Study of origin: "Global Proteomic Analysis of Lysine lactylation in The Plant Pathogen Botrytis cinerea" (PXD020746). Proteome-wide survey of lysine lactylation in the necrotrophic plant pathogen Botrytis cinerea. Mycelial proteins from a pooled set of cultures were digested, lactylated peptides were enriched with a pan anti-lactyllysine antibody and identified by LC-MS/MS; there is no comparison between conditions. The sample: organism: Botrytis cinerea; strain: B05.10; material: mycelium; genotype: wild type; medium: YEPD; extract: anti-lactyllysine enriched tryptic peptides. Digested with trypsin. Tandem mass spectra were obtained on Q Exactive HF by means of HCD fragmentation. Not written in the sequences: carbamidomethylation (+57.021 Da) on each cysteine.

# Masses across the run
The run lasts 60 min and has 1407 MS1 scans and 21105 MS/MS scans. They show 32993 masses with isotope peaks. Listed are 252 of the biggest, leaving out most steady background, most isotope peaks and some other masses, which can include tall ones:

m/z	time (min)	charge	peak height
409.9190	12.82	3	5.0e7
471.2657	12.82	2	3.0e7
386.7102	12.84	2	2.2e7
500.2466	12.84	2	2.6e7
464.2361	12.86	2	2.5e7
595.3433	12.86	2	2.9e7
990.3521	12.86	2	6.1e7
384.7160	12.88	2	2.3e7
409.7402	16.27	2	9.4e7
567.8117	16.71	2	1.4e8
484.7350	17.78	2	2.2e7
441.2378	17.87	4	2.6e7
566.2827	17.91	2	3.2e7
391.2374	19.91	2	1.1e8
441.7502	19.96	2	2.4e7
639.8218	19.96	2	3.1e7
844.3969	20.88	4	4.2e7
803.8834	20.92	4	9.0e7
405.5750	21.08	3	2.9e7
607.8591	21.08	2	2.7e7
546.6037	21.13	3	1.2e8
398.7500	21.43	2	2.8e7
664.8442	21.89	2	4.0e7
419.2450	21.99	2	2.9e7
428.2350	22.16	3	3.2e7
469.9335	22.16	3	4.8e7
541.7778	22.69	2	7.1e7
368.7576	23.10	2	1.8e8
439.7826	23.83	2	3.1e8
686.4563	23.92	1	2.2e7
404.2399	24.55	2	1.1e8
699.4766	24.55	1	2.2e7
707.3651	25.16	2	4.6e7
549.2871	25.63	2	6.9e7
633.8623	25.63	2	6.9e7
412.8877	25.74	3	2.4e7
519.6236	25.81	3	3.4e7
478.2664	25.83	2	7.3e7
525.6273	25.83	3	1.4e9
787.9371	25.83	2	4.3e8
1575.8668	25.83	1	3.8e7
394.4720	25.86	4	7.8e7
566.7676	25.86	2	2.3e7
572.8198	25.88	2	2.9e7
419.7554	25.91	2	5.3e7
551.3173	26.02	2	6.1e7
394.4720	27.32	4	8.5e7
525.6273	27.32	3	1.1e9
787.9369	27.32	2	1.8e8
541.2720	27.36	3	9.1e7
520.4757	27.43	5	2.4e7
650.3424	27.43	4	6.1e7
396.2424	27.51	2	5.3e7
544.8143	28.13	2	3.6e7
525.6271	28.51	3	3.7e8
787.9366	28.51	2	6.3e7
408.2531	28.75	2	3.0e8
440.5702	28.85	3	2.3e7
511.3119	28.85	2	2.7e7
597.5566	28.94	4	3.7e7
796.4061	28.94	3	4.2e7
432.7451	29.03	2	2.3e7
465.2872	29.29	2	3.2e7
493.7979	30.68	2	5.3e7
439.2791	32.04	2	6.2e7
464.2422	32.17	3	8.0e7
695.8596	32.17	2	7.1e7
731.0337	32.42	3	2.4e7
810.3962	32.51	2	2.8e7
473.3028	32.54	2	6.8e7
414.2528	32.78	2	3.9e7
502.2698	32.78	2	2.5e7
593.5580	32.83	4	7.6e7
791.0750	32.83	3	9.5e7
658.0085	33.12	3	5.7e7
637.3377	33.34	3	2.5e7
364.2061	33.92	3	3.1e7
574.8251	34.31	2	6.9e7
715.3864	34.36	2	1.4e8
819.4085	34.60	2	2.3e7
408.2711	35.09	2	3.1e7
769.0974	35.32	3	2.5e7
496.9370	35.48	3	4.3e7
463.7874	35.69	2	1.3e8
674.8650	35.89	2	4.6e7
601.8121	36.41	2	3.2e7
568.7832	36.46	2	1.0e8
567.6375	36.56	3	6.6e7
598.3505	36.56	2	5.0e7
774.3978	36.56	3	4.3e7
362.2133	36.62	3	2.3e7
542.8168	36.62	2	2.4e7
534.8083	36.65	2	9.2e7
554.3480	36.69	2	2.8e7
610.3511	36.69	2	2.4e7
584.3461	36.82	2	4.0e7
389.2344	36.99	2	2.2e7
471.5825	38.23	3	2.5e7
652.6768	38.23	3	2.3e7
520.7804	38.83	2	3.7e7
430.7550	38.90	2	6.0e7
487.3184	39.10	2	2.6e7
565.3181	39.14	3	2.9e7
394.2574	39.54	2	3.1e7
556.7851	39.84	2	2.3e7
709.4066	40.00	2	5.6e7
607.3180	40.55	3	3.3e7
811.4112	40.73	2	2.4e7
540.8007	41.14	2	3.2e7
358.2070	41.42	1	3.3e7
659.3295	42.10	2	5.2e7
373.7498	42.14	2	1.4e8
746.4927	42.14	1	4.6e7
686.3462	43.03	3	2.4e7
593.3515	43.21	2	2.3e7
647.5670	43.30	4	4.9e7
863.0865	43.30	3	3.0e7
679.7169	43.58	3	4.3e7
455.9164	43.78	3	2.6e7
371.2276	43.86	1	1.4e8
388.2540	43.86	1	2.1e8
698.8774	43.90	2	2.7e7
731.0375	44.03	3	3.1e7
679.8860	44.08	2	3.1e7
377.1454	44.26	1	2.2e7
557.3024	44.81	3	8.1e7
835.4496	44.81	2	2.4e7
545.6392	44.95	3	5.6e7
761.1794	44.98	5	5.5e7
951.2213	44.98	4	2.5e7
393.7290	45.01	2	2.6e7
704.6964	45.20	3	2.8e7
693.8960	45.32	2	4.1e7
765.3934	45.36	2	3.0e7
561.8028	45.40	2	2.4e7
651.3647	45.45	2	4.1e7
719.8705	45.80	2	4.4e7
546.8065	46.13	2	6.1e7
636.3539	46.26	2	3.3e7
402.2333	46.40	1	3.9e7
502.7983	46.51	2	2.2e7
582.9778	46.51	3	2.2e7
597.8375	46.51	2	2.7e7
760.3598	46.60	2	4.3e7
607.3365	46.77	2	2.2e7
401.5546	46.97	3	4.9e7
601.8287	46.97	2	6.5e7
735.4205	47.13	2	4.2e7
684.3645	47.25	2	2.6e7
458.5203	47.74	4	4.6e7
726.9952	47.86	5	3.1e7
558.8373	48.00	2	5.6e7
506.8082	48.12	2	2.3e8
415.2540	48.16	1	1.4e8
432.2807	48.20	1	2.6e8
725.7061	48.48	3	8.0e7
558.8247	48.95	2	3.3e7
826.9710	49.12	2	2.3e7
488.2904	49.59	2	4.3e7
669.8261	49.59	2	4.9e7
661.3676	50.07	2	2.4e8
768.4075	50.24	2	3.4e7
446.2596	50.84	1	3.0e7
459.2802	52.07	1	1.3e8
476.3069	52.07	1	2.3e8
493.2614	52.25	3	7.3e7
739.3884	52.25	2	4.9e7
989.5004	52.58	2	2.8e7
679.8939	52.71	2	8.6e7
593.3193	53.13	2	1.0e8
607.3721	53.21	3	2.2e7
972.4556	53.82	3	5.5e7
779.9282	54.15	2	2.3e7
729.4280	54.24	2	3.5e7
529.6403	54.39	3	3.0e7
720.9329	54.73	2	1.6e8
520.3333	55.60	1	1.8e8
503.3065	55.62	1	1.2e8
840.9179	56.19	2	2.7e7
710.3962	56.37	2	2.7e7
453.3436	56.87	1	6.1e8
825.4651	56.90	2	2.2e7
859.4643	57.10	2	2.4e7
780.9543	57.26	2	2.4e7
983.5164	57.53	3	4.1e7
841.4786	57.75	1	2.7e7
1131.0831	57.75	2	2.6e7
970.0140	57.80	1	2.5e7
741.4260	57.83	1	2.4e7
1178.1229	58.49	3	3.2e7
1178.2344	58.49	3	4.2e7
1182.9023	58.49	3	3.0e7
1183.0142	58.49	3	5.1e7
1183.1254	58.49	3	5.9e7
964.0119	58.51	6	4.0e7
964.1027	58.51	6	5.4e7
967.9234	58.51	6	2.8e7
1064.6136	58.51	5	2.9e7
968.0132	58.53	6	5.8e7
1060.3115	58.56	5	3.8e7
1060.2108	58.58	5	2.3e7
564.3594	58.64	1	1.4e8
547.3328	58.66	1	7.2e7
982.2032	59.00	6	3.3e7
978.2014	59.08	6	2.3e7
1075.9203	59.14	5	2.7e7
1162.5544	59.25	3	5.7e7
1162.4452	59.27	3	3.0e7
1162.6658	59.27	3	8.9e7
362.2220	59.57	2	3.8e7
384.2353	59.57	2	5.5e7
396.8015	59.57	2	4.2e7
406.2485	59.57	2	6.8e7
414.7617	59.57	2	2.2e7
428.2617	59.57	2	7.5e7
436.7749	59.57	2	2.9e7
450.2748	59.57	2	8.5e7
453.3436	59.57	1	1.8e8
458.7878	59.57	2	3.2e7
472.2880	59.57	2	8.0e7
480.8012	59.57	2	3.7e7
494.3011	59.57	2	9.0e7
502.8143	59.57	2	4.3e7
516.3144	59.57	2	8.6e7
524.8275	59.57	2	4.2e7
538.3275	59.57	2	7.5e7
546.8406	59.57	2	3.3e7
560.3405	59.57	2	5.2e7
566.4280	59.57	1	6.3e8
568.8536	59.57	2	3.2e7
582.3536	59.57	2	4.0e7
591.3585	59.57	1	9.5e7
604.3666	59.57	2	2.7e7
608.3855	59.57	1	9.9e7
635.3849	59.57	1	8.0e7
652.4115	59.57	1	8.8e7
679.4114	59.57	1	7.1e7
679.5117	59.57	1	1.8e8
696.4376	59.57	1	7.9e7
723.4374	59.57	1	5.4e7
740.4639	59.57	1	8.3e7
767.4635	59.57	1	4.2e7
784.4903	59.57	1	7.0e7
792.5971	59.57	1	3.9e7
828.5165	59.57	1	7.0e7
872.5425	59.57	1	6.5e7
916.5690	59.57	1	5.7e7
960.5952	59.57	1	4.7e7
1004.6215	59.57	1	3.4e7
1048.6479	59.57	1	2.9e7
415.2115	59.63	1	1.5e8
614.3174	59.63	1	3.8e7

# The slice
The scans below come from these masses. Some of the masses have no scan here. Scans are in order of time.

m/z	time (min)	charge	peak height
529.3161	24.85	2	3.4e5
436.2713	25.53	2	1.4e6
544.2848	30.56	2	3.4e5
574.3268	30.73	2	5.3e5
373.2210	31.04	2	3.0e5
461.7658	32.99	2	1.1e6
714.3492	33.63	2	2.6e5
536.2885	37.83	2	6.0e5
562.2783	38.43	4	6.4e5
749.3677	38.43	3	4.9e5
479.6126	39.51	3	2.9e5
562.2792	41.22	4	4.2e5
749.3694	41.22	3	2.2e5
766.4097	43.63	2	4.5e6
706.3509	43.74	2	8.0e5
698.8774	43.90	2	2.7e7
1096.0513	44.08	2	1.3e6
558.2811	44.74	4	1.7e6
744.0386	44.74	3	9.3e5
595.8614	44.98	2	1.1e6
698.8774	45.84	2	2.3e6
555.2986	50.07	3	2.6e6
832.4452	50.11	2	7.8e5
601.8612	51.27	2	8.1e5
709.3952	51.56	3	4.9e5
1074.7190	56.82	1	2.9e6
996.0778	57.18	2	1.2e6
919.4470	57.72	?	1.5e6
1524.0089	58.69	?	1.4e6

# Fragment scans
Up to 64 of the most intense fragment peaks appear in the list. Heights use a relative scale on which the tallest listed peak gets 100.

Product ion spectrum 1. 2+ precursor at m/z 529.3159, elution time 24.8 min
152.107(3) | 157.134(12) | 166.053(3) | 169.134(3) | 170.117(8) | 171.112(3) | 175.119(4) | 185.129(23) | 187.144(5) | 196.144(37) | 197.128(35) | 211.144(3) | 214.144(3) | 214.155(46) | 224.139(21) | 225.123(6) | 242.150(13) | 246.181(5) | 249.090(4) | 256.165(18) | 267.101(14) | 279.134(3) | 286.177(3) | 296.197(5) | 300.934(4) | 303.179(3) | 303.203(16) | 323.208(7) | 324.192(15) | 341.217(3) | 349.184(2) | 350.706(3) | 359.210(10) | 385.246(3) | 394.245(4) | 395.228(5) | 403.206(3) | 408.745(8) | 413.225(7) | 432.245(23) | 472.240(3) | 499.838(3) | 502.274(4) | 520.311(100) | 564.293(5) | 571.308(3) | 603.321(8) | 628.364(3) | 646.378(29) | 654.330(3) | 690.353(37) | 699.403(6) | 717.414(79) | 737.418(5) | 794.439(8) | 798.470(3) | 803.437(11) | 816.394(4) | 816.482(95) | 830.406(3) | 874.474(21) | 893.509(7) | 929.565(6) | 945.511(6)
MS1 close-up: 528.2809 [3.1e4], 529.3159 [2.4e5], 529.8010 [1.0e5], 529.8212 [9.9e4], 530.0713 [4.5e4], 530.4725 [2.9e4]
Matched peaks: [(171.112, "internal VA"), (214.155, "a2"), (224.139, "b2-H2O"), (225.123, "b2-NH3"), (242.150, "b2"), (246.181, "y2"), (286.177, "y3-NH3"), (303.203, "y3"), (323.208, "b3-H2O"), (324.192, "b3-NH3"), (341.217, "b3"), (359.210, "y6^2+"), (385.246, "internal VAK(+86.04)"), (394.245, "b4-H2O"), (395.228, "b4-NH3"), (408.745, "y7^2+"), (432.245, "y4"), (472.240, "internal AK(+86.04)EG"), (520.311, "p-H2O^2+"), (628.364, "y5-H2O"), (646.378, "y5"), (699.403, "y6-H2O"), (717.414, "y6"), (737.418, "b6-H2O"), (794.439, "b7-H2O"), (798.470, "y7-H2O"), (816.482, "y7"), (893.509, "b8-H2O"), (929.565, "y8")]
Leading candidate: QIVAK(+86.04)EGVK (0.90)

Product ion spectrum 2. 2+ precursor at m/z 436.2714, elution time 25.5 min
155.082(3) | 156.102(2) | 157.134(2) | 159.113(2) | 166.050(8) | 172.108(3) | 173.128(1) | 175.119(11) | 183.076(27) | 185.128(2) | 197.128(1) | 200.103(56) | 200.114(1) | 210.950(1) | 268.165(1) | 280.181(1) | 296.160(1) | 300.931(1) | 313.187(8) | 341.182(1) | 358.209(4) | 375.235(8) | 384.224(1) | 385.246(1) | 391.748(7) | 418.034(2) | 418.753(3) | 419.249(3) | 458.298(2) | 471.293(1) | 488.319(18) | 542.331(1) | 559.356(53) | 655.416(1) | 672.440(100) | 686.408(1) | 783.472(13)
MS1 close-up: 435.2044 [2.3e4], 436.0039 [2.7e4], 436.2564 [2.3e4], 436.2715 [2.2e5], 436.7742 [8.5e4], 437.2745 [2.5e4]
Matched peaks: [(172.108, "a2"), (175.119, "y1"), (183.076, "b2-NH3"), (200.103, "b2"), (280.181, "y4^2+"), (296.160, "b3-NH3"), (313.187, "b3"), (385.246, "internal K(+86.04)LG"), (542.331, "y4-NH3"), (559.356, "y4"), (655.416, "y5-NH3"), (672.440, "y5"), (783.472, "y6-NH3")]
Leading candidate: AQIK(+86.04)LGR (0.70) / IAQALSIR (0.05)
Different peptides fit this precursor.

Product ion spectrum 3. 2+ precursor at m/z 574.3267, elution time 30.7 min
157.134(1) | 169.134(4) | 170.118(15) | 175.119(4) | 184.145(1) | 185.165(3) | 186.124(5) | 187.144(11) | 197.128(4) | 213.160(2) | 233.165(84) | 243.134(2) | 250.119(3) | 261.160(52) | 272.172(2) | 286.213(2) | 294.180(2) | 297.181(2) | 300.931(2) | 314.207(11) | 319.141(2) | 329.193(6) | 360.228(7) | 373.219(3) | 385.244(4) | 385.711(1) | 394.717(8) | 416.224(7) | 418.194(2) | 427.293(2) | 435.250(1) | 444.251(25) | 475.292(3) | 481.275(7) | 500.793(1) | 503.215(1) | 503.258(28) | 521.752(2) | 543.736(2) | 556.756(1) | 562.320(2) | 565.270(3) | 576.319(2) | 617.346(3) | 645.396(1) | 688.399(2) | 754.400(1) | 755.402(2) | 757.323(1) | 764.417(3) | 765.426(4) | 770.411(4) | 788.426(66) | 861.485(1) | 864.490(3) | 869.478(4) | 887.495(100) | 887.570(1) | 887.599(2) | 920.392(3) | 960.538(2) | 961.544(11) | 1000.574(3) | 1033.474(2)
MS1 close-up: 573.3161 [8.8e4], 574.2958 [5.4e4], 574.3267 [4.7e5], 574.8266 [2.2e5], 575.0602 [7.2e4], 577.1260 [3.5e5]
Matched peaks: [(175.119, "y1"), (185.165, "internal IV-CO"), (213.160, "internal IV"), (233.165, "a2"), (261.160, "b2"), (272.172, "y2"), (286.213, "internal VK(+86.04)-CO"), (314.207, "internal VK(+86.04)"), (329.193, "y3"), (360.228, "b3"), (385.244, "internal VK(+86.04)A"), (385.711, "y7-H2O^2+"), (394.717, "y7^2+"), (416.224, "y4"), (427.293, "internal IVK(+86.04)"), (435.250, "y8-H2O^2+"), (444.251, "y8^2+"), (500.793, "y9^2+"), (503.258, "y5"), (645.396, "b5"), (770.411, "y7-H2O"), (788.426, "y7"), (869.478, "y8-H2O"), (887.495, "y8"), (1000.574, "y9")]
Leading candidate: FIVK(+86.04)ASSGPR (0.85)

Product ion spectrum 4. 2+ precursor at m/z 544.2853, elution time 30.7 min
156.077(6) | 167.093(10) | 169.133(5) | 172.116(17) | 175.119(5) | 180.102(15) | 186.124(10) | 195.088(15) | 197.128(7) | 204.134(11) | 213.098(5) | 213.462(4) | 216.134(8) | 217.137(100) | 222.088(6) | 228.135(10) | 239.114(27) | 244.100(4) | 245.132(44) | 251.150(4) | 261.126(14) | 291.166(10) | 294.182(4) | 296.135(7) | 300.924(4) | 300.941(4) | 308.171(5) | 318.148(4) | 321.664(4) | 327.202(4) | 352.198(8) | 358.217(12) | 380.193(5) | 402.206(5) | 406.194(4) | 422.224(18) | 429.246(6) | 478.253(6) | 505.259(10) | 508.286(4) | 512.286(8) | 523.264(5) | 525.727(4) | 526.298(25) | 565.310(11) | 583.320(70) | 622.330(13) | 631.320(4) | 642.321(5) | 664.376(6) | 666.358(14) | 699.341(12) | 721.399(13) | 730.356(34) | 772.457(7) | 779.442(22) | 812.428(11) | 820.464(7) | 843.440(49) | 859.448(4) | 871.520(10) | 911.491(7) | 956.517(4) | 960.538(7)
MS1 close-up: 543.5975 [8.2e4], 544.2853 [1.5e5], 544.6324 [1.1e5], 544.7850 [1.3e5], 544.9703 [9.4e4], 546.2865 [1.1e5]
Matched peaks: [(186.124, "y2-H2O"), (204.134, "y2"), (217.137, "a2"), (245.132, "b2"), (261.126, "internal LM(+15.99)"), (318.148, "internal LM(+15.99)G"), (358.217, "b3"), (380.193, "internal PPGAG"), (422.224, "y9^2+"), (429.246, "y5"), (512.286, "p-CH4SO^2+"), (526.298, "y6"), (583.320, "y7"), (666.358, "y8-CH4SO"), (730.356, "y8"), (779.442, "y9-CH4SO"), (843.440, "y9"), (956.517, "y10")]
Leading candidate: MILM(+15.99)GPPGAGK (0.99)

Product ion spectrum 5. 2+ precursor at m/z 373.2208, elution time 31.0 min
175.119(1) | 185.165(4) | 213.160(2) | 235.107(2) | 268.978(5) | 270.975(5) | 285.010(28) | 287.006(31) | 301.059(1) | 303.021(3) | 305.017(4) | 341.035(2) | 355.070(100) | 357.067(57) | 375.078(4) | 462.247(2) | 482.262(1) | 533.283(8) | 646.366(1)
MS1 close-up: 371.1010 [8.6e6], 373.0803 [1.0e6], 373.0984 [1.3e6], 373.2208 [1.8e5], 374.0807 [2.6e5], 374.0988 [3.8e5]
Matched peaks: no assignments
Leading candidate: unidentified

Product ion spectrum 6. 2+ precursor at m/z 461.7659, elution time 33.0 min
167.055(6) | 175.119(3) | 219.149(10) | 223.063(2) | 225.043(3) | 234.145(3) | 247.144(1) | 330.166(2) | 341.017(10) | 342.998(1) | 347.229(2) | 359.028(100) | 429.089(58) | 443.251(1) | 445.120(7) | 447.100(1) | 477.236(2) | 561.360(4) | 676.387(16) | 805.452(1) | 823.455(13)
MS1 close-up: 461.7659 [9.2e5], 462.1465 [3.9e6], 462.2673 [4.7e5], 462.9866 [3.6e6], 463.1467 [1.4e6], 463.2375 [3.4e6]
Matched peaks: [(219.149, "a2"), (234.145, "y2"), (247.144, "b2"), (347.229, "y3"), (443.251, "internal DK(+86.04)L"), (477.236, "internal FDK(+86.04)"), (561.360, "y4"), (676.387, "y5"), (805.452, "y6-H2O"), (823.455, "y6")]
Leading candidate: VFDK(+86.04)LSK (0.90)

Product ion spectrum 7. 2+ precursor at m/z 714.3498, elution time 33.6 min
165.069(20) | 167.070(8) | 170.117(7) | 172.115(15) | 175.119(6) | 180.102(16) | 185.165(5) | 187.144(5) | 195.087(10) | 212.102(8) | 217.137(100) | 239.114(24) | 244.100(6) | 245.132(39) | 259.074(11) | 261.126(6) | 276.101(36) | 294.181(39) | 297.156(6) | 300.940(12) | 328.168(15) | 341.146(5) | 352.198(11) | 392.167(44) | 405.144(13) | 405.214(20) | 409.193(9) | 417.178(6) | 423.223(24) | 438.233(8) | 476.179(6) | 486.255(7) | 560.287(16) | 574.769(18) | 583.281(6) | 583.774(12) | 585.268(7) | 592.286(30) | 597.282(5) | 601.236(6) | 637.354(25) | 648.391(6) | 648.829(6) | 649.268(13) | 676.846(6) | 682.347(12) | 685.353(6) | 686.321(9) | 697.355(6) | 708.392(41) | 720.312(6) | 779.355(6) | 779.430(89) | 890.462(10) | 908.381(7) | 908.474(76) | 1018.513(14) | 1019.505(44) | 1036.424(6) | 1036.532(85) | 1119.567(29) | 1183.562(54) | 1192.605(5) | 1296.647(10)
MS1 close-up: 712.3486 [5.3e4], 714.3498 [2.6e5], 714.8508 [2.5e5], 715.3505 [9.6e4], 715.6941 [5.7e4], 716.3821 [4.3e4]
Matched peaks: [(217.137, "a2"), (245.132, "b2"), (261.126, "internal LM(+15.99)"), (276.101, "internal M(+15.99)Q"), (294.181, "y2"), (328.168, "b3-CH4SO"), (392.167, "b3"), (405.144, "internal M(+15.99)QE"), (405.214, "y3-H2O"), (423.223, "y3"), (476.179, "internal M(+15.99)QEA"), (486.255, "internal EAAK(+86.04)"), (560.287, "y9-CH4SO^2+"), (583.281, "y9-H2O^2+"), (583.774, "y9-NH3^2+"), (585.268, "b5-CH4SO"), (592.286, "y9^2+"), (637.354, "y4"), (648.829, "y10^2+"), (649.268, "b5"), (682.347, "p-CH4SO^2+"), (708.392, "y5"), (779.430, "y6"), (890.462, "y7-H2O"), (908.474, "y7"), (1018.513, "y8-H2O"), (1019.505, "y8-NH3"), (1036.532, "y8"), (1119.567, "y9-CH4SO"), (1183.562, "y9"), (1296.647, "y10")]
Leading candidate: MLM(+15.99)QEAAK(+86.04)EFK (0.90)

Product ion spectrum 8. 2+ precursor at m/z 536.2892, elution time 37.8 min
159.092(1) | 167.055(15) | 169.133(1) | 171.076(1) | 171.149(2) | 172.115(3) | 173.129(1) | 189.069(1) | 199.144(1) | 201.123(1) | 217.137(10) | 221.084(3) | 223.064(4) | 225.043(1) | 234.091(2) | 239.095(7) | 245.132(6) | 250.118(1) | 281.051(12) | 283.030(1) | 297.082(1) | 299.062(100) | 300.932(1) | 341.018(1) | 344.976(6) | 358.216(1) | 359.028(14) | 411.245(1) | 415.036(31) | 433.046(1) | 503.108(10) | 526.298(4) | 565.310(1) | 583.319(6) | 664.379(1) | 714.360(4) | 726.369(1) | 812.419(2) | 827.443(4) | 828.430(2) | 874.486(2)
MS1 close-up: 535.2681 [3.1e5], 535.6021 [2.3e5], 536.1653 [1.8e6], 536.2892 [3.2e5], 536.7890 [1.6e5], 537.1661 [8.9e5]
Compared with scan 4, this peptide measures about 15.99 Da lighter. Shared peaks include scan 4's b2, b3, y6 and y7. Moved by the same mass: scan 4's y8 to 714.360, y9 to 827.443.
Matched peaks: [(217.137, "a2"), (245.132, "b2"), (358.216, "b3"), (526.298, "y6"), (583.319, "y7"), (714.360, "y8"), (827.443, "y9")]
Leading candidate: MILMGPPGAGK (0.90)

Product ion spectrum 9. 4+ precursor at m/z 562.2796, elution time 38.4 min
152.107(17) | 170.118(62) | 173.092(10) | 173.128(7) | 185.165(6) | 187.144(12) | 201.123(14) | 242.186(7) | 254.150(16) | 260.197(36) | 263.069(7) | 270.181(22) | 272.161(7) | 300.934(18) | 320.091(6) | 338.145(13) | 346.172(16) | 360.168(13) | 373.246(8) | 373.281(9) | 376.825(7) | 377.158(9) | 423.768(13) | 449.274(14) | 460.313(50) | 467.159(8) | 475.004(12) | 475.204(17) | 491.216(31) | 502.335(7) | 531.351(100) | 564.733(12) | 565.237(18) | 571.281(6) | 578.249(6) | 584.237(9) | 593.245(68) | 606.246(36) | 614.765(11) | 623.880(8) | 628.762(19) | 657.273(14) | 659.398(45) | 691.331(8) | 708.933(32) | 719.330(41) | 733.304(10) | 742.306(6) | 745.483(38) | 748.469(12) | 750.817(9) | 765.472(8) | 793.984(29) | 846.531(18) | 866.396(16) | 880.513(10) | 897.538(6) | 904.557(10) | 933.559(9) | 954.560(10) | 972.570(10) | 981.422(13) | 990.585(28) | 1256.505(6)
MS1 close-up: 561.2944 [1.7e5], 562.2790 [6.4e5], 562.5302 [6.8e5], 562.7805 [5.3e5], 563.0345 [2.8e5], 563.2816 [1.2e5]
Matched peaks: [(173.092, "a2"), (173.128, "internal SI-CO"), (187.144, "y3^2+"), (201.123, "internal SI"), (242.186, "y2-H2O"), (254.150, "internal ASI-H2O"), (260.197, "y2"), (263.069, "internal DM(+15.99)"), (272.161, "internal ASI"), (320.091, "internal DM(+15.99)G"), (338.145, "b3"), (360.168, "b6^2+"), (373.246, "y6^2+"), (373.281, "y3"), (376.825, "b9^3+"), (377.158, "b9^3+ isotope"), (423.768, "y7^2+"), (460.313, "y4"), (467.159, "internal FDM(+15.99)G"), (475.204, "b4"), (491.216, "b8^2+"), (531.351, "y5"), (564.733, "b9^2+"), (578.249, "a5"), (584.237, "b10-H2O^2+"), (593.245, "b10^2+"), (606.246, "b5"), (628.762, "b11^2+"), (657.273, "b12^2+"), (691.331, "a6"), (719.330, "b6"), (742.306, "b14-H2O^2+"), (745.483, "y6"), (846.531, "y7"), (866.396, "b7"), (933.559, "y8"), (972.570, "y9-H2O"), (981.422, "b8"), (990.585, "y9")]
Leading candidate: AEHHMIFDM(+15.99)GAGSTK(+86.04)ASILK (0.90)

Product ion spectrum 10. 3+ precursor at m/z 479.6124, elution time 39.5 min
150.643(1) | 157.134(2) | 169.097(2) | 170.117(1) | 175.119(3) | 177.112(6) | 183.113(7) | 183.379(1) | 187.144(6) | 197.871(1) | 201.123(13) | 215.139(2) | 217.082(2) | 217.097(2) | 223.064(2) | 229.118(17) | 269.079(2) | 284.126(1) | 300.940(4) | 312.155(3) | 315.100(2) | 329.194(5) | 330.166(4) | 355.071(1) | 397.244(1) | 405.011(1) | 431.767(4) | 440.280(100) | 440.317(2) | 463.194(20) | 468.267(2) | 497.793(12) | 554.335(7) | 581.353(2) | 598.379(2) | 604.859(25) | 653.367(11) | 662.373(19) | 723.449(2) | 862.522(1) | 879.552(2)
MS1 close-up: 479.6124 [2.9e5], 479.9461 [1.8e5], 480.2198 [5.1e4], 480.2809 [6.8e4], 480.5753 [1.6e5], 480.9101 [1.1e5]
Matched peaks: [(169.097, "internal PA"), (175.119, "y1"), (187.144, "internal TL-CO"), (201.123, "a2"), (215.139, "internal TL"), (217.082, "internal DT"), (229.118, "b2"), (284.126, "internal DPA"), (312.155, "b3-H2O"), (329.194, "y3"), (330.166, "b3"), (431.767, "y8-NH3^2+"), (440.280, "y8^2+"), (468.267, "y4-NH3"), (497.793, "y9^2+"), (554.335, "y10^2+"), (581.353, "y5-NH3"), (598.379, "y5"), (604.859, "y11^2+"), (653.367, "y12-H2O^2+"), (662.373, "y12^2+"), (862.522, "y8-NH3"), (879.552, "y8")]
Leading candidate: IDTLDPALIRPGR (0.99)

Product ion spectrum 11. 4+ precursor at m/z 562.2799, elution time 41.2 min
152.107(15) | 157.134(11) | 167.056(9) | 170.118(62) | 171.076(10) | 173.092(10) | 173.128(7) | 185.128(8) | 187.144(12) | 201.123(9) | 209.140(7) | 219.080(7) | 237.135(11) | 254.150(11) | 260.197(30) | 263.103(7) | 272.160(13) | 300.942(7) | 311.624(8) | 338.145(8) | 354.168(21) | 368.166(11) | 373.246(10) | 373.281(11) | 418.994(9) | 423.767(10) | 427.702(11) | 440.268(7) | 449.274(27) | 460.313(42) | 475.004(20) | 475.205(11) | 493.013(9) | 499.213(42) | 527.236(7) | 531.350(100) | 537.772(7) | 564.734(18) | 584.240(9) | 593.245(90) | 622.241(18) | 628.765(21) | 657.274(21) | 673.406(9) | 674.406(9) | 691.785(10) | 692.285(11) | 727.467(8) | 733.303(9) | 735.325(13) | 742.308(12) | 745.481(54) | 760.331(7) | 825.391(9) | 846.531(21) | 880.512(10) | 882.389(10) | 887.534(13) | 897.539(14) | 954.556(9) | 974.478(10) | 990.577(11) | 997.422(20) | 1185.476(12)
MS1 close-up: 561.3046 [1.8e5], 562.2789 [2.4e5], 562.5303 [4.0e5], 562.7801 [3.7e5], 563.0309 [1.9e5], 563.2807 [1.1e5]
Same precursor as scan 9, but 3 min later. A modification may sit on another residue here, which would move the fragments between the two sites. Shared peaks include that scan's y3^2+, y4, y5, y6, y6^2+, y7, y7^2+ and y9.
Matched peaks: [(173.092, "a2"), (173.128, "internal SI-CO"), (187.144, "y3^2+"), (201.123, "internal SI"), (254.150, "internal ASI-H2O"), (260.197, "y2"), (263.103, "internal FD"), (272.160, "internal ASI"), (311.624, "b5^2+"), (338.145, "b3"), (368.166, "b6^2+"), (373.246, "y6^2+"), (373.281, "y3"), (423.767, "y7^2+"), (460.313, "y4"), (475.205, "b4"), (499.213, "b8^2+"), (531.350, "y5"), (564.734, "b9^2+"), (584.240, "b10-H2O^2+"), (593.245, "b10^2+"), (622.241, "b5"), (628.765, "b11^2+"), (657.274, "b12^2+"), (691.785, "b13-H2O^2+"), (692.285, "b13-H2O^2+ isotope"), (727.467, "y6-H2O"), (735.325, "b6"), (742.308, "b14-H2O^2+"), (745.481, "y6"), (846.531, "y7"), (882.389, "b7"), (990.577, "y9"), (997.422, "b8"), (1185.476, "b10")]
Leading candidate: AEHHM(+15.99)IFDMGAGSTK(+86.04)ASILK (0.90)

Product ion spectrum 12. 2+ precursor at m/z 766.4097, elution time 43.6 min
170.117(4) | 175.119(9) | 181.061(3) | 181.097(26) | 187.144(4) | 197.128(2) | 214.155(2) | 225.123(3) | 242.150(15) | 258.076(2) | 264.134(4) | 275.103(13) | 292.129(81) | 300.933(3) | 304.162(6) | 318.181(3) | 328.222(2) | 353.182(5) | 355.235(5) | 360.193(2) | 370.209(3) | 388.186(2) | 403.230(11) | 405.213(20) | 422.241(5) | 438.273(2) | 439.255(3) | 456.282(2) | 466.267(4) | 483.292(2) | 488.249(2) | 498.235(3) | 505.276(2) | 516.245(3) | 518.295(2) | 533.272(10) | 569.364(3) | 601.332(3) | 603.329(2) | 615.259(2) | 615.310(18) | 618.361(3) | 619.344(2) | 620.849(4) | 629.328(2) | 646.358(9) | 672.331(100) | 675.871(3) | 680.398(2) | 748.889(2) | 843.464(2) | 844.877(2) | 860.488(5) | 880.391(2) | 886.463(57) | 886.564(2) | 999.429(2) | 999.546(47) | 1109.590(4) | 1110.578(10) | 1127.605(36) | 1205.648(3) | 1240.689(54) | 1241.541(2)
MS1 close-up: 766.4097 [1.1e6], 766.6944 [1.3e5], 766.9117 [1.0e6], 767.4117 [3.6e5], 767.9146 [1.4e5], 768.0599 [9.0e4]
Matched peaks: [(175.119, "y1"), (214.155, "internal QL-CO"), (242.150, "internal QL"), (264.134, "a2"), (275.103, "b2-NH3"), (292.129, "b2"), (304.162, "y2"), (328.222, "internal LK(+86.04)"), (355.235, "internal LQL"), (370.209, "internal QLQ"), (388.186, "b3-NH3"), (403.230, "y3"), (405.213, "b3"), (456.282, "internal QLK(+86.04)"), (483.292, "internal QLQL"), (505.276, "a4"), (516.245, "b4-NH3"), (533.272, "b4"), (569.364, "internal LQLK(+86.04)"), (615.310, "y5"), (618.361, "a5"), (620.849, "y10^2+"), (629.328, "b5-NH3"), (646.358, "b5"), (672.331, "y6"), (675.871, "y11-H2O^2+"), (843.464, "b6-NH3"), (860.488, "b6"), (886.463, "y7"), (999.546, "y8"), (1109.590, "y9-H2O"), (1110.578, "y9-NH3"), (1127.605, "y9"), (1240.689, "y10")]
Leading candidate: YQLQLK(+86.04)GPDVER (0.90)

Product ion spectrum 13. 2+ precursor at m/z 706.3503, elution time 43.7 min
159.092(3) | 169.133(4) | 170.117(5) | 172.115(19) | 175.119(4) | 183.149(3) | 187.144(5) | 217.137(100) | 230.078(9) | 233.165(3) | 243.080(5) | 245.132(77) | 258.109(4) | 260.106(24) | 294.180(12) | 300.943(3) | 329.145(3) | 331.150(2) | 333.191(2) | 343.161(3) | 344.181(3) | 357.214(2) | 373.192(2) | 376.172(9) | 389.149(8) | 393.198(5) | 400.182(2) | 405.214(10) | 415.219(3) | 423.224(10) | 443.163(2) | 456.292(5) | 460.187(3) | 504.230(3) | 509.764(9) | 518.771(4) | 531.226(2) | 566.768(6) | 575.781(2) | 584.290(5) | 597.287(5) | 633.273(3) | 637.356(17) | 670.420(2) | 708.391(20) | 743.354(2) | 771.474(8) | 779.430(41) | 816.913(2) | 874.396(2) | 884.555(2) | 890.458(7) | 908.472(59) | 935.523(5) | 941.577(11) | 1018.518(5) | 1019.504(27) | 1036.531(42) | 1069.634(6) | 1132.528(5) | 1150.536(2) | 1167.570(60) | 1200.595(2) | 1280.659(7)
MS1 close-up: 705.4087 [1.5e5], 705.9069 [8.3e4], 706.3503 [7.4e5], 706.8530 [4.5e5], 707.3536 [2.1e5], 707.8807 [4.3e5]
Against scan 7, this peptide measures about 16.00 Da lighter. Recurring here: that scan's b2, y2, y3, y4, y5, y6, y7 and y8. Shifted by that mass, divided by the ion's charge: scan 7's b3 to 376.172, b5 to 633.273, y9 to 1167.570, y9^2+ to 584.290, y10 to 1280.659.
Matched peaks: [(217.137, "a2"), (245.132, "b2"), (258.109, "internal QE"), (260.106, "internal MQ"), (294.180, "y2"), (329.145, "internal QEA"), (344.181, "internal K(+86.04)E"), (357.214, "internal AAK(+86.04)"), (373.192, "internal LMQ"), (376.172, "b3"), (389.149, "internal MQE"), (400.182, "internal QEAA"), (405.214, "y3-H2O"), (415.219, "internal AK(+86.04)E"), (423.224, "y3"), (460.187, "internal MQEA"), (504.230, "b4"), (509.764, "y8-H2O^2+"), (518.771, "y8^2+"), (575.781, "y9-NH3^2+"), (584.290, "y9^2+"), (633.273, "b5"), (637.356, "y4"), (708.391, "y5"), (779.430, "y6"), (890.458, "y7-H2O"), (908.472, "y7"), (1018.518, "y8-H2O"), (1019.504, "y8-NH3"), (1036.531, "y8"), (1150.536, "y9-NH3"), (1167.570, "y9"), (1280.659, "y10")]
Leading candidate: MLMQEAAK(+86.04)EFK (0.90)

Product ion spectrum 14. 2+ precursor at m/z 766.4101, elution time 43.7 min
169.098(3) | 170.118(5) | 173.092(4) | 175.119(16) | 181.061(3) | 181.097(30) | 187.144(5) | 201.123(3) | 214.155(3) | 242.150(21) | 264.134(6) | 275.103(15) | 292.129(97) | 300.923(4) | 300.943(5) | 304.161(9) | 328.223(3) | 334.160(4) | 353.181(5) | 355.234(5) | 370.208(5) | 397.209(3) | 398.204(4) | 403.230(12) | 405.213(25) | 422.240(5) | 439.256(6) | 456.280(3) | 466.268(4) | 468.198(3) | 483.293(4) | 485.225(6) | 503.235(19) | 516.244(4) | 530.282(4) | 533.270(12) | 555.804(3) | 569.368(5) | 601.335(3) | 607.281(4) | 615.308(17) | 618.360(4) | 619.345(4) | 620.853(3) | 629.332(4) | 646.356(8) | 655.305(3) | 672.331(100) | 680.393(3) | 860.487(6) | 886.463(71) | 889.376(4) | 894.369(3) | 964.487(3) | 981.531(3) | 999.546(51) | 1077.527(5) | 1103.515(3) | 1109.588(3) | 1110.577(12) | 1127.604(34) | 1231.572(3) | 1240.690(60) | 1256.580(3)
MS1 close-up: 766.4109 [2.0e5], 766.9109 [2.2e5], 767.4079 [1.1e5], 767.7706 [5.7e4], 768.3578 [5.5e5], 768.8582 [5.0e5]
The same precursor as scan 12 and at about the same time. The peaks in common include scan 12's y3, y5, y6, y7, y8, y9, y10 and y10^2+.
Matched peaks: [(175.119, "y1"), (214.155, "internal QL-CO"), (242.150, "internal QL"), (264.134, "a2"), (275.103, "b2-NH3"), (292.129, "b2"), (304.161, "y2"), (328.223, "internal LK(+86.04)"), (355.234, "internal LQL"), (370.208, "internal QLQ"), (403.230, "y3"), (405.213, "b3"), (456.280, "internal QLK(+86.04)"), (483.293, "internal QLQL"), (516.244, "b4-NH3"), (533.270, "b4"), (569.368, "internal LQLK(+86.04)"), (615.308, "y5"), (618.360, "a5"), (620.853, "y10^2+"), (629.332, "b5-NH3"), (646.356, "b5"), (655.305, "y6-NH3"), (672.331, "y6"), (860.487, "b6"), (886.463, "y7"), (981.531, "y8-H2O"), (999.546, "y8"), (1109.588, "y9-H2O"), (1110.577, "y9-NH3"), (1127.604, "y9"), (1240.690, "y10")]
Leading candidate: YQLQLK(+86.04)GPDVER (0.90)

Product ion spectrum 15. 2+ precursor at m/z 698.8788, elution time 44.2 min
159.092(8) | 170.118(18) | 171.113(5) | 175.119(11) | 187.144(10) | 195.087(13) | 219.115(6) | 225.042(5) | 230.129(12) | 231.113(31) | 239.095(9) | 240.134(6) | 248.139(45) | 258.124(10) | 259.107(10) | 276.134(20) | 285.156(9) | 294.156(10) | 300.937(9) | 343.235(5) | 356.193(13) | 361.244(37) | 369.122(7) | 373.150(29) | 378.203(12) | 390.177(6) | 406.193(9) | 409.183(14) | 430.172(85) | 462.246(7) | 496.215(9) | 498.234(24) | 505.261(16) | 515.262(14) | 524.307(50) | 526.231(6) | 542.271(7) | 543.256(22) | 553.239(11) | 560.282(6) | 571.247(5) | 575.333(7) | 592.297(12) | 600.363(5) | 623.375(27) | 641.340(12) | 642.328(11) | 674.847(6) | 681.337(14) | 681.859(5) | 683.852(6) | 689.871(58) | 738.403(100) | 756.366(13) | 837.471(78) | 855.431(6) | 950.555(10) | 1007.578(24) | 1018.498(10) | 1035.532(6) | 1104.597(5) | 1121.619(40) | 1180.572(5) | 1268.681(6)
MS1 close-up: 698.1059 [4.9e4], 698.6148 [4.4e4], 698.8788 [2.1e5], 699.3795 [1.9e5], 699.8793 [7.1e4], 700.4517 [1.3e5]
Matched peaks: [(171.113, "internal GL"), (248.139, "a2"), (258.124, "b2-H2O"), (259.107, "b2-NH3"), (276.134, "b2"), (285.156, "internal NGL"), (343.235, "y2-H2O"), (361.244, "y2"), (373.150, "b3-NH3"), (378.203, "internal YK(+86.04)"), (390.177, "b3"), (430.172, "b4-NH3"), (524.307, "y3"), (542.271, "b5-H2O"), (543.256, "b5-NH3"), (560.282, "b5"), (592.297, "internal DVYK(+86.04)"), (623.375, "y4"), (641.340, "b6-H2O"), (642.328, "b6-NH3"), (689.871, "p-H2O^2+"), (738.403, "y5"), (756.366, "b7-H2O"), (837.471, "y6"), (855.431, "b8-H2O"), (950.555, "y7"), (1007.578, "y8"), (1018.498, "b9-H2O"), (1104.597, "y9-NH3"), (1121.619, "y9"), (1268.681, "y10")]
Leading candidate: QFNGLVDVYK(+86.04)K (0.80) / QFNGLVDVYKK(+86.04) (0.10)
The doubt is over which residue is modified.

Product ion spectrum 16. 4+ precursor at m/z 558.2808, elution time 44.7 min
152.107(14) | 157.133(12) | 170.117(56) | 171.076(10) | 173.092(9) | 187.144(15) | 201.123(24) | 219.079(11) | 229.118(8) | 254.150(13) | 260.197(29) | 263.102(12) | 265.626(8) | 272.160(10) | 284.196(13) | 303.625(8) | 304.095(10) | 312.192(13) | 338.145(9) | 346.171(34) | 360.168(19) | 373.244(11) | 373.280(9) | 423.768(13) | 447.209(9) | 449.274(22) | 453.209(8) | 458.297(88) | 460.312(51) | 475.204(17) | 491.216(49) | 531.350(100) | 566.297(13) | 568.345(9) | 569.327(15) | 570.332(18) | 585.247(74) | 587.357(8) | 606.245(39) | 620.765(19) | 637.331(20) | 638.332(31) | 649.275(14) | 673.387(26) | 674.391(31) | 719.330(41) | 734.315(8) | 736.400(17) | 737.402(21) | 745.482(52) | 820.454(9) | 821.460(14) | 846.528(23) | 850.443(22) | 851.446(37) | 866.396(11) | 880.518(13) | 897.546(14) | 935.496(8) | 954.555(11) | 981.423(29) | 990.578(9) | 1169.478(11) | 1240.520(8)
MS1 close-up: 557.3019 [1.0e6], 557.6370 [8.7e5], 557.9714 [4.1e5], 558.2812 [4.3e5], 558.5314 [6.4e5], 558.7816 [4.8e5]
Against scan 9, the neutral mass is about 16.00 Da lighter. The peaks in common include scan 9's y3^2+, y4, y5, y6, y6^2+, y7, y7^2+ and y9. Shifted by that mass, divided by the ion's charge: that scan's b10^2+ to 585.247, b11^2+ to 620.765, b12^2+ to 649.275.
Matched peaks: [(173.092, "a2"), (187.144, "y3^2+"), (201.123, "internal SI"), (254.150, "internal ASI-H2O"), (260.197, "y2"), (263.102, "internal FD"), (272.160, "internal ASI"), (303.625, "b5^2+"), (304.095, "internal DMG"), (338.145, "b3"), (360.168, "b6^2+"), (373.244, "y6^2+"), (373.280, "y3"), (423.768, "y7^2+"), (447.209, "a4"), (460.312, "y4"), (475.204, "b4"), (491.216, "b8^2+"), (531.350, "y5"), (585.247, "b10^2+"), (606.245, "b5"), (620.765, "b11^2+"), (649.275, "b12^2+"), (719.330, "b6"), (734.315, "b14-H2O^2+"), (745.482, "y6"), (846.528, "y7"), (866.396, "b7"), (981.423, "b8"), (990.578, "y9"), (1169.478, "b10"), (1240.520, "b11")]
Leading candidate: AEHHMIFDMGAGSTK(+86.04)ASILK (0.90)

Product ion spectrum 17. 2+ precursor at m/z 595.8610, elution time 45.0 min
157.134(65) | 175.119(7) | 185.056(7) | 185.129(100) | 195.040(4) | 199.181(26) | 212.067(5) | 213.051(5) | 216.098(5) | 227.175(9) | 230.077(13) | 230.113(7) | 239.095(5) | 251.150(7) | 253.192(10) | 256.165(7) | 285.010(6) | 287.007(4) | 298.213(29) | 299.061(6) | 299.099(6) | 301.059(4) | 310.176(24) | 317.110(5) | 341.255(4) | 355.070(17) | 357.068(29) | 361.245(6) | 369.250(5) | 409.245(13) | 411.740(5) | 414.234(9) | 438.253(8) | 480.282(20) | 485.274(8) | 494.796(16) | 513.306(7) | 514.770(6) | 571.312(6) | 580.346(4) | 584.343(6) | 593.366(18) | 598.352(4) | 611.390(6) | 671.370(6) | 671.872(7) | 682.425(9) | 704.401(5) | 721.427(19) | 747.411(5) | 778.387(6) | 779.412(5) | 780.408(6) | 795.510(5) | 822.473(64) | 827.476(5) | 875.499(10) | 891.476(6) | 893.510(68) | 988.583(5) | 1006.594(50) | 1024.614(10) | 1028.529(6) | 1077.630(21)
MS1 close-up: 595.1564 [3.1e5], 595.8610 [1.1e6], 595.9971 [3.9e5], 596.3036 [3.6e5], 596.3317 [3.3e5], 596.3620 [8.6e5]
Matched peaks: [(157.134, "a2"), (185.129, "b2"), (230.113, "internal TQ"), (256.165, "internal ALA"), (298.213, "b3"), (310.176, "y2"), (341.255, "a4"), (369.250, "b4"), (409.245, "y3"), (411.740, "y7^2+"), (414.234, "internal LATQ"), (438.253, "y8-H2O^2+"), (480.282, "y4"), (494.796, "y9-H2O^2+"), (580.346, "b6-H2O"), (593.366, "y5"), (598.352, "b6"), (704.401, "y6-NH3"), (721.427, "y6"), (822.473, "y7"), (875.499, "y8-H2O"), (893.510, "y8"), (988.583, "y9-H2O"), (1006.594, "y9"), (1077.630, "y10")]
Leading candidate: LALATQLAVYK (0.99)

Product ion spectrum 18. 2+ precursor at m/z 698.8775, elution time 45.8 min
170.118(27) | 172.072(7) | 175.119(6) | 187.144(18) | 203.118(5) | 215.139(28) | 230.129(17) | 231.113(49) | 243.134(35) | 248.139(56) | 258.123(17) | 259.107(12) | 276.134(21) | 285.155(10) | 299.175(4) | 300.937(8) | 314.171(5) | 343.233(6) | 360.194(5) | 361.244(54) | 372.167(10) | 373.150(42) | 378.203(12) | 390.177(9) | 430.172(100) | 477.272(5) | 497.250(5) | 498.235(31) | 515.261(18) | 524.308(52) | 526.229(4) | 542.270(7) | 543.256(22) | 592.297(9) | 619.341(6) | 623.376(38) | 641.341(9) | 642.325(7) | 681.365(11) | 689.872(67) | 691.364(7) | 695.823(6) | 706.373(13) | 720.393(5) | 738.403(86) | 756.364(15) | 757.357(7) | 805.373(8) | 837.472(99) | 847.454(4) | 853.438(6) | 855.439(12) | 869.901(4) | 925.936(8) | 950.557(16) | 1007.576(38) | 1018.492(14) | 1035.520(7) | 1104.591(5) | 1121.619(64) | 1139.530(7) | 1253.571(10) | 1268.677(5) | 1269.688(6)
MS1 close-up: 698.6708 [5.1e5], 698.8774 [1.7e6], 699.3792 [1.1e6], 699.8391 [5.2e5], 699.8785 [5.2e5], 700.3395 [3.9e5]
Matched peaks: [(172.072, "internal NG"), (248.139, "a2"), (258.123, "b2-H2O"), (259.107, "b2-NH3"), (276.134, "b2"), (285.155, "internal NGL"), (314.171, "internal VDV"), (343.233, "y2-H2O"), (361.244, "y2"), (372.167, "b3-H2O"), (373.150, "b3-NH3"), (378.203, "internal YK(+86.04)"), (390.177, "b3"), (430.172, "b4-NH3"), (477.272, "internal VYK(+86.04)"), (524.308, "y3"), (542.270, "b5-H2O"), (543.256, "b5-NH3"), (592.297, "internal DVYK(+86.04)"), (623.376, "y4"), (641.341, "b6-H2O"), (642.325, "b6-NH3"), (689.872, "p-H2O^2+"), (720.393, "y5-H2O"), (738.403, "y5"), (756.364, "b7-H2O"), (757.357, "b7-NH3"), (837.472, "y6"), (855.439, "b8-H2O"), (950.557, "y7"), (1007.576, "y8"), (1018.492, "b9-H2O"), (1104.591, "y9-NH3"), (1121.619, "y9"), (1268.677, "y10"), (1269.688, "y10 isotope")]
Leading candidate: QFNGLVDVYK(+86.04)K (0.80) / QFNGLVDVYKK(+86.04) (0.05)
The doubt is over which residue is modified.

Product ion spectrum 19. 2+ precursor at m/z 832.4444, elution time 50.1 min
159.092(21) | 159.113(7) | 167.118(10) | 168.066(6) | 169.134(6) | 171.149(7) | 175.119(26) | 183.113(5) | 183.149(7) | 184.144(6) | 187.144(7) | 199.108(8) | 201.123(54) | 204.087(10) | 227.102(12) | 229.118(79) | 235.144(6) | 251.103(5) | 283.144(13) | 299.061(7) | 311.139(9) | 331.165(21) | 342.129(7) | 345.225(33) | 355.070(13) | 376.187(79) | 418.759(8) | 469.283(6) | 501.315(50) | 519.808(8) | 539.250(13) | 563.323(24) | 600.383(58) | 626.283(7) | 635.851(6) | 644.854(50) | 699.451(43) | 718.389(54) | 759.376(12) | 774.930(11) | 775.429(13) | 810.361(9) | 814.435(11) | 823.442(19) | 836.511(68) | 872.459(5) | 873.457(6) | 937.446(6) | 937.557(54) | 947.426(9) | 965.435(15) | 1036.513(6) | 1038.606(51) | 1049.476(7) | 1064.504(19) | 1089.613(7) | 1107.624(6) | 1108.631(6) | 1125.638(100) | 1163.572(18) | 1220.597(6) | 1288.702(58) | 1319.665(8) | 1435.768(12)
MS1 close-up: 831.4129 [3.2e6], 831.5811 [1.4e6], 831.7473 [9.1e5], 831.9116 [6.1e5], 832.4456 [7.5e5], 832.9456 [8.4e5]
Matched peaks: [(175.119, "y1"), (201.123, "a2"), (229.118, "b2"), (251.103, "internal YS"), (283.144, "internal FY-CO"), (311.139, "internal FY"), (345.225, "y3"), (376.187, "b3"), (418.759, "y8^2+"), (469.283, "y9^2+"), (501.315, "y5"), (519.808, "y10^2+"), (539.250, "b4"), (563.323, "y11^2+"), (600.383, "y6"), (626.283, "b5"), (635.851, "y12-H2O^2+"), (644.854, "y12^2+"), (699.451, "y7"), (718.389, "y13^2+"), (774.930, "y14^2+"), (775.429, "y14^2+ isotope"), (810.361, "b7-H2O"), (823.442, "p-H2O^2+"), (836.511, "y8"), (937.446, "a8"), (937.557, "y9"), (947.426, "b8-H2O"), (965.435, "b8"), (1036.513, "a9"), (1038.606, "y10"), (1064.504, "b9"), (1107.624, "y11-H2O"), (1108.631, "y11-H2O isotope"), (1125.638, "y11"), (1163.572, "b10"), (1220.597, "b11"), (1288.702, "y12"), (1319.665, "b12"), (1435.768, "y13")]
Leading candidate: DLFYSTTHVVGVGIR (0.99)

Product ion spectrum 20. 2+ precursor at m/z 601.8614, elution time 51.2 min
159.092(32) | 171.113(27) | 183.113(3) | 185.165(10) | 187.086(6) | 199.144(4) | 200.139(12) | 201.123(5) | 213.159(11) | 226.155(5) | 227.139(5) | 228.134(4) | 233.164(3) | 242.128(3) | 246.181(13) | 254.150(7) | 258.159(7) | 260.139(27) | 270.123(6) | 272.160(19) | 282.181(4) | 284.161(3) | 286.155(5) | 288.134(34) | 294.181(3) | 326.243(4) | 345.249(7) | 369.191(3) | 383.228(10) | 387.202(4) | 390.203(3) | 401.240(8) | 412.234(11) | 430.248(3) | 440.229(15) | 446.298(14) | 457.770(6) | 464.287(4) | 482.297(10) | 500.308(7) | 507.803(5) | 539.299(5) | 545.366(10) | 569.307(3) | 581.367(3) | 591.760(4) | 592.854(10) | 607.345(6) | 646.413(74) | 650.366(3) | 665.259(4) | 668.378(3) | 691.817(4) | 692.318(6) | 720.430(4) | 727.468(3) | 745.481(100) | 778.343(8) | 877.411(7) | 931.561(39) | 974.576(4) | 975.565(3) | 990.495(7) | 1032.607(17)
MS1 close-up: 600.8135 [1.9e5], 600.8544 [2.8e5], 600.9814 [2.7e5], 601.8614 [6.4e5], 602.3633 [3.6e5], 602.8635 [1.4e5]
Matched peaks: [(159.092, "imm(W)"), (171.113, "b2"), (183.113, "internal VT-H2O"), (199.144, "internal VV"), (201.123, "internal VT"), (246.181, "y2"), (254.150, "b3-H2O"), (258.159, "internal WV-CO"), (260.139, "internal TW-CO"), (270.123, "internal TW-H2O"), (272.160, "b3"), (286.155, "internal WV"), (288.134, "internal TW"), (345.249, "y3"), (369.191, "internal TWV-H2O"), (387.202, "internal TWV"), (401.240, "internal VTVT"), (440.229, "b4-H2O"), (446.298, "y4"), (457.770, "y8-NH3^2+"), (507.803, "y9-H2O^2+"), (539.299, "b5-H2O"), (545.366, "y5"), (592.854, "p-H2O^2+"), (646.413, "y6"), (727.468, "y7-H2O"), (745.481, "y7"), (931.561, "y8"), (1032.607, "y9")]
Leading candidate: GLTWVTVTVVK (0.99)

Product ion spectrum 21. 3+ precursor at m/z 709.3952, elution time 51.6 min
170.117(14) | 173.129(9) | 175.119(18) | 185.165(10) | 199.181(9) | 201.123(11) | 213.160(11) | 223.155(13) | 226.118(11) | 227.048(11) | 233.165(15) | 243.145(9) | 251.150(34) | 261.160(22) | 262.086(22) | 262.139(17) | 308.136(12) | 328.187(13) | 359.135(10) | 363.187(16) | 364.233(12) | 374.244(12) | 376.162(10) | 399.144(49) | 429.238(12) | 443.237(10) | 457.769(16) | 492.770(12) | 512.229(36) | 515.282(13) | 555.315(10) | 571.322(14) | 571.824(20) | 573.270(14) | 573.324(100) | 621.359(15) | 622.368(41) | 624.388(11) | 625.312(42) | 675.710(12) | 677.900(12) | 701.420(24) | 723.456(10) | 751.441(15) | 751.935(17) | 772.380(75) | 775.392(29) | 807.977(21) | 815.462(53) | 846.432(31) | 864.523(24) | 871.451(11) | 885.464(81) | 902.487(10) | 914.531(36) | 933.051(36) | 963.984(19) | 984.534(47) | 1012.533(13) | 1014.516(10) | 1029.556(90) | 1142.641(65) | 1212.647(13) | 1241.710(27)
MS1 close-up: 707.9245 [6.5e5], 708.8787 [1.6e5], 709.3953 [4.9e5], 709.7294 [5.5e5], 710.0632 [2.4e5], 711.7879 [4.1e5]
Matched peaks: [(185.165, "internal IV-CO"), (213.160, "internal IV"), (223.155, "internal HL-CO"), (233.165, "internal IF-CO"), (243.145, "internal NK"), (251.150, "internal HL"), (261.160, "internal IF"), (262.086, "b2"), (262.139, "y2"), (328.187, "internal VLD"), (363.187, "y3"), (364.233, "internal HLI"), (374.244, "internal LIF"), (399.144, "b3"), (443.237, "b7^2+"), (457.769, "y8^2+"), (492.770, "b8^2+"), (512.229, "b4"), (515.282, "y9^2+"), (555.315, "y5-H2O"), (571.824, "y10^2+"), (573.324, "y5"), (621.359, "y11^2+"), (622.368, "y16^3+"), (625.312, "b5"), (675.710, "y17^3+"), (677.900, "y12^2+"), (701.420, "y6"), (751.441, "y13^2+"), (772.380, "b6"), (807.977, "y14^2+"), (815.462, "y7"), (864.523, "y15^2+"), (885.464, "b7"), (914.531, "y8"), (933.051, "y16^2+"), (984.534, "b8"), (1012.533, "y9-NH3"), (1029.556, "y9"), (1142.641, "y10"), (1212.647, "b10"), (1241.710, "y11")]
Leading candidate: TCHLIFIVLDVNKPLTDK (0.99)

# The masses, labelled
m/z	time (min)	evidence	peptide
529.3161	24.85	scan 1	QIVAK(+86.04)EGVK
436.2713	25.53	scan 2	AQIK(+86.04)LGR (uncertain)
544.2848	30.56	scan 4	MILM(+15.99)GPPGAGK
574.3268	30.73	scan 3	FIVK(+86.04)ASSGPR
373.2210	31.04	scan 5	unassigned
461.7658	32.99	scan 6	VFDK(+86.04)LSK
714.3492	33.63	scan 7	MLM(+15.99)QEAAK(+86.04)EFK
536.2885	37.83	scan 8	MILMGPPGAGK
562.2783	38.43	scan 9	AEHHMIFDM(+15.99)GAGSTK(+86.04)ASILK
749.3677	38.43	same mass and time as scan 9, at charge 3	AEHHMIFDM(+15.99)GAGSTK(+86.04)ASILK
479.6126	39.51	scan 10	IDTLDPALIRPGR
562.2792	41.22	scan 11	AEHHM(+15.99)IFDMGAGSTK(+86.04)ASILK
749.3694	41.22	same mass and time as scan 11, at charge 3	AEHHM(+15.99)IFDMGAGSTK(+86.04)ASILK
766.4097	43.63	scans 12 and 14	YQLQLK(+86.04)GPDVER
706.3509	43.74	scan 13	MLMQEAAK(+86.04)EFK
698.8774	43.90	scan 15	QFNGLVDVYK(+86.04)K (site uncertain)
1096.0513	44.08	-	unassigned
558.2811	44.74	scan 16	AEHHMIFDMGAGSTK(+86.04)ASILK
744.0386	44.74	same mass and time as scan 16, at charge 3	AEHHMIFDMGAGSTK(+86.04)ASILK
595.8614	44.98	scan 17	LALATQLAVYK
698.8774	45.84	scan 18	QFNGLVDVYK(+86.04)K (site uncertain)
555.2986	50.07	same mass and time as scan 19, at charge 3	DLFYSTTHVVGVGIR
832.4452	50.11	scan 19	DLFYSTTHVVGVGIR
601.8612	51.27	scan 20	GLTWVTVTVVK
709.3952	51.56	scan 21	TCHLIFIVLDVNKPLTDK
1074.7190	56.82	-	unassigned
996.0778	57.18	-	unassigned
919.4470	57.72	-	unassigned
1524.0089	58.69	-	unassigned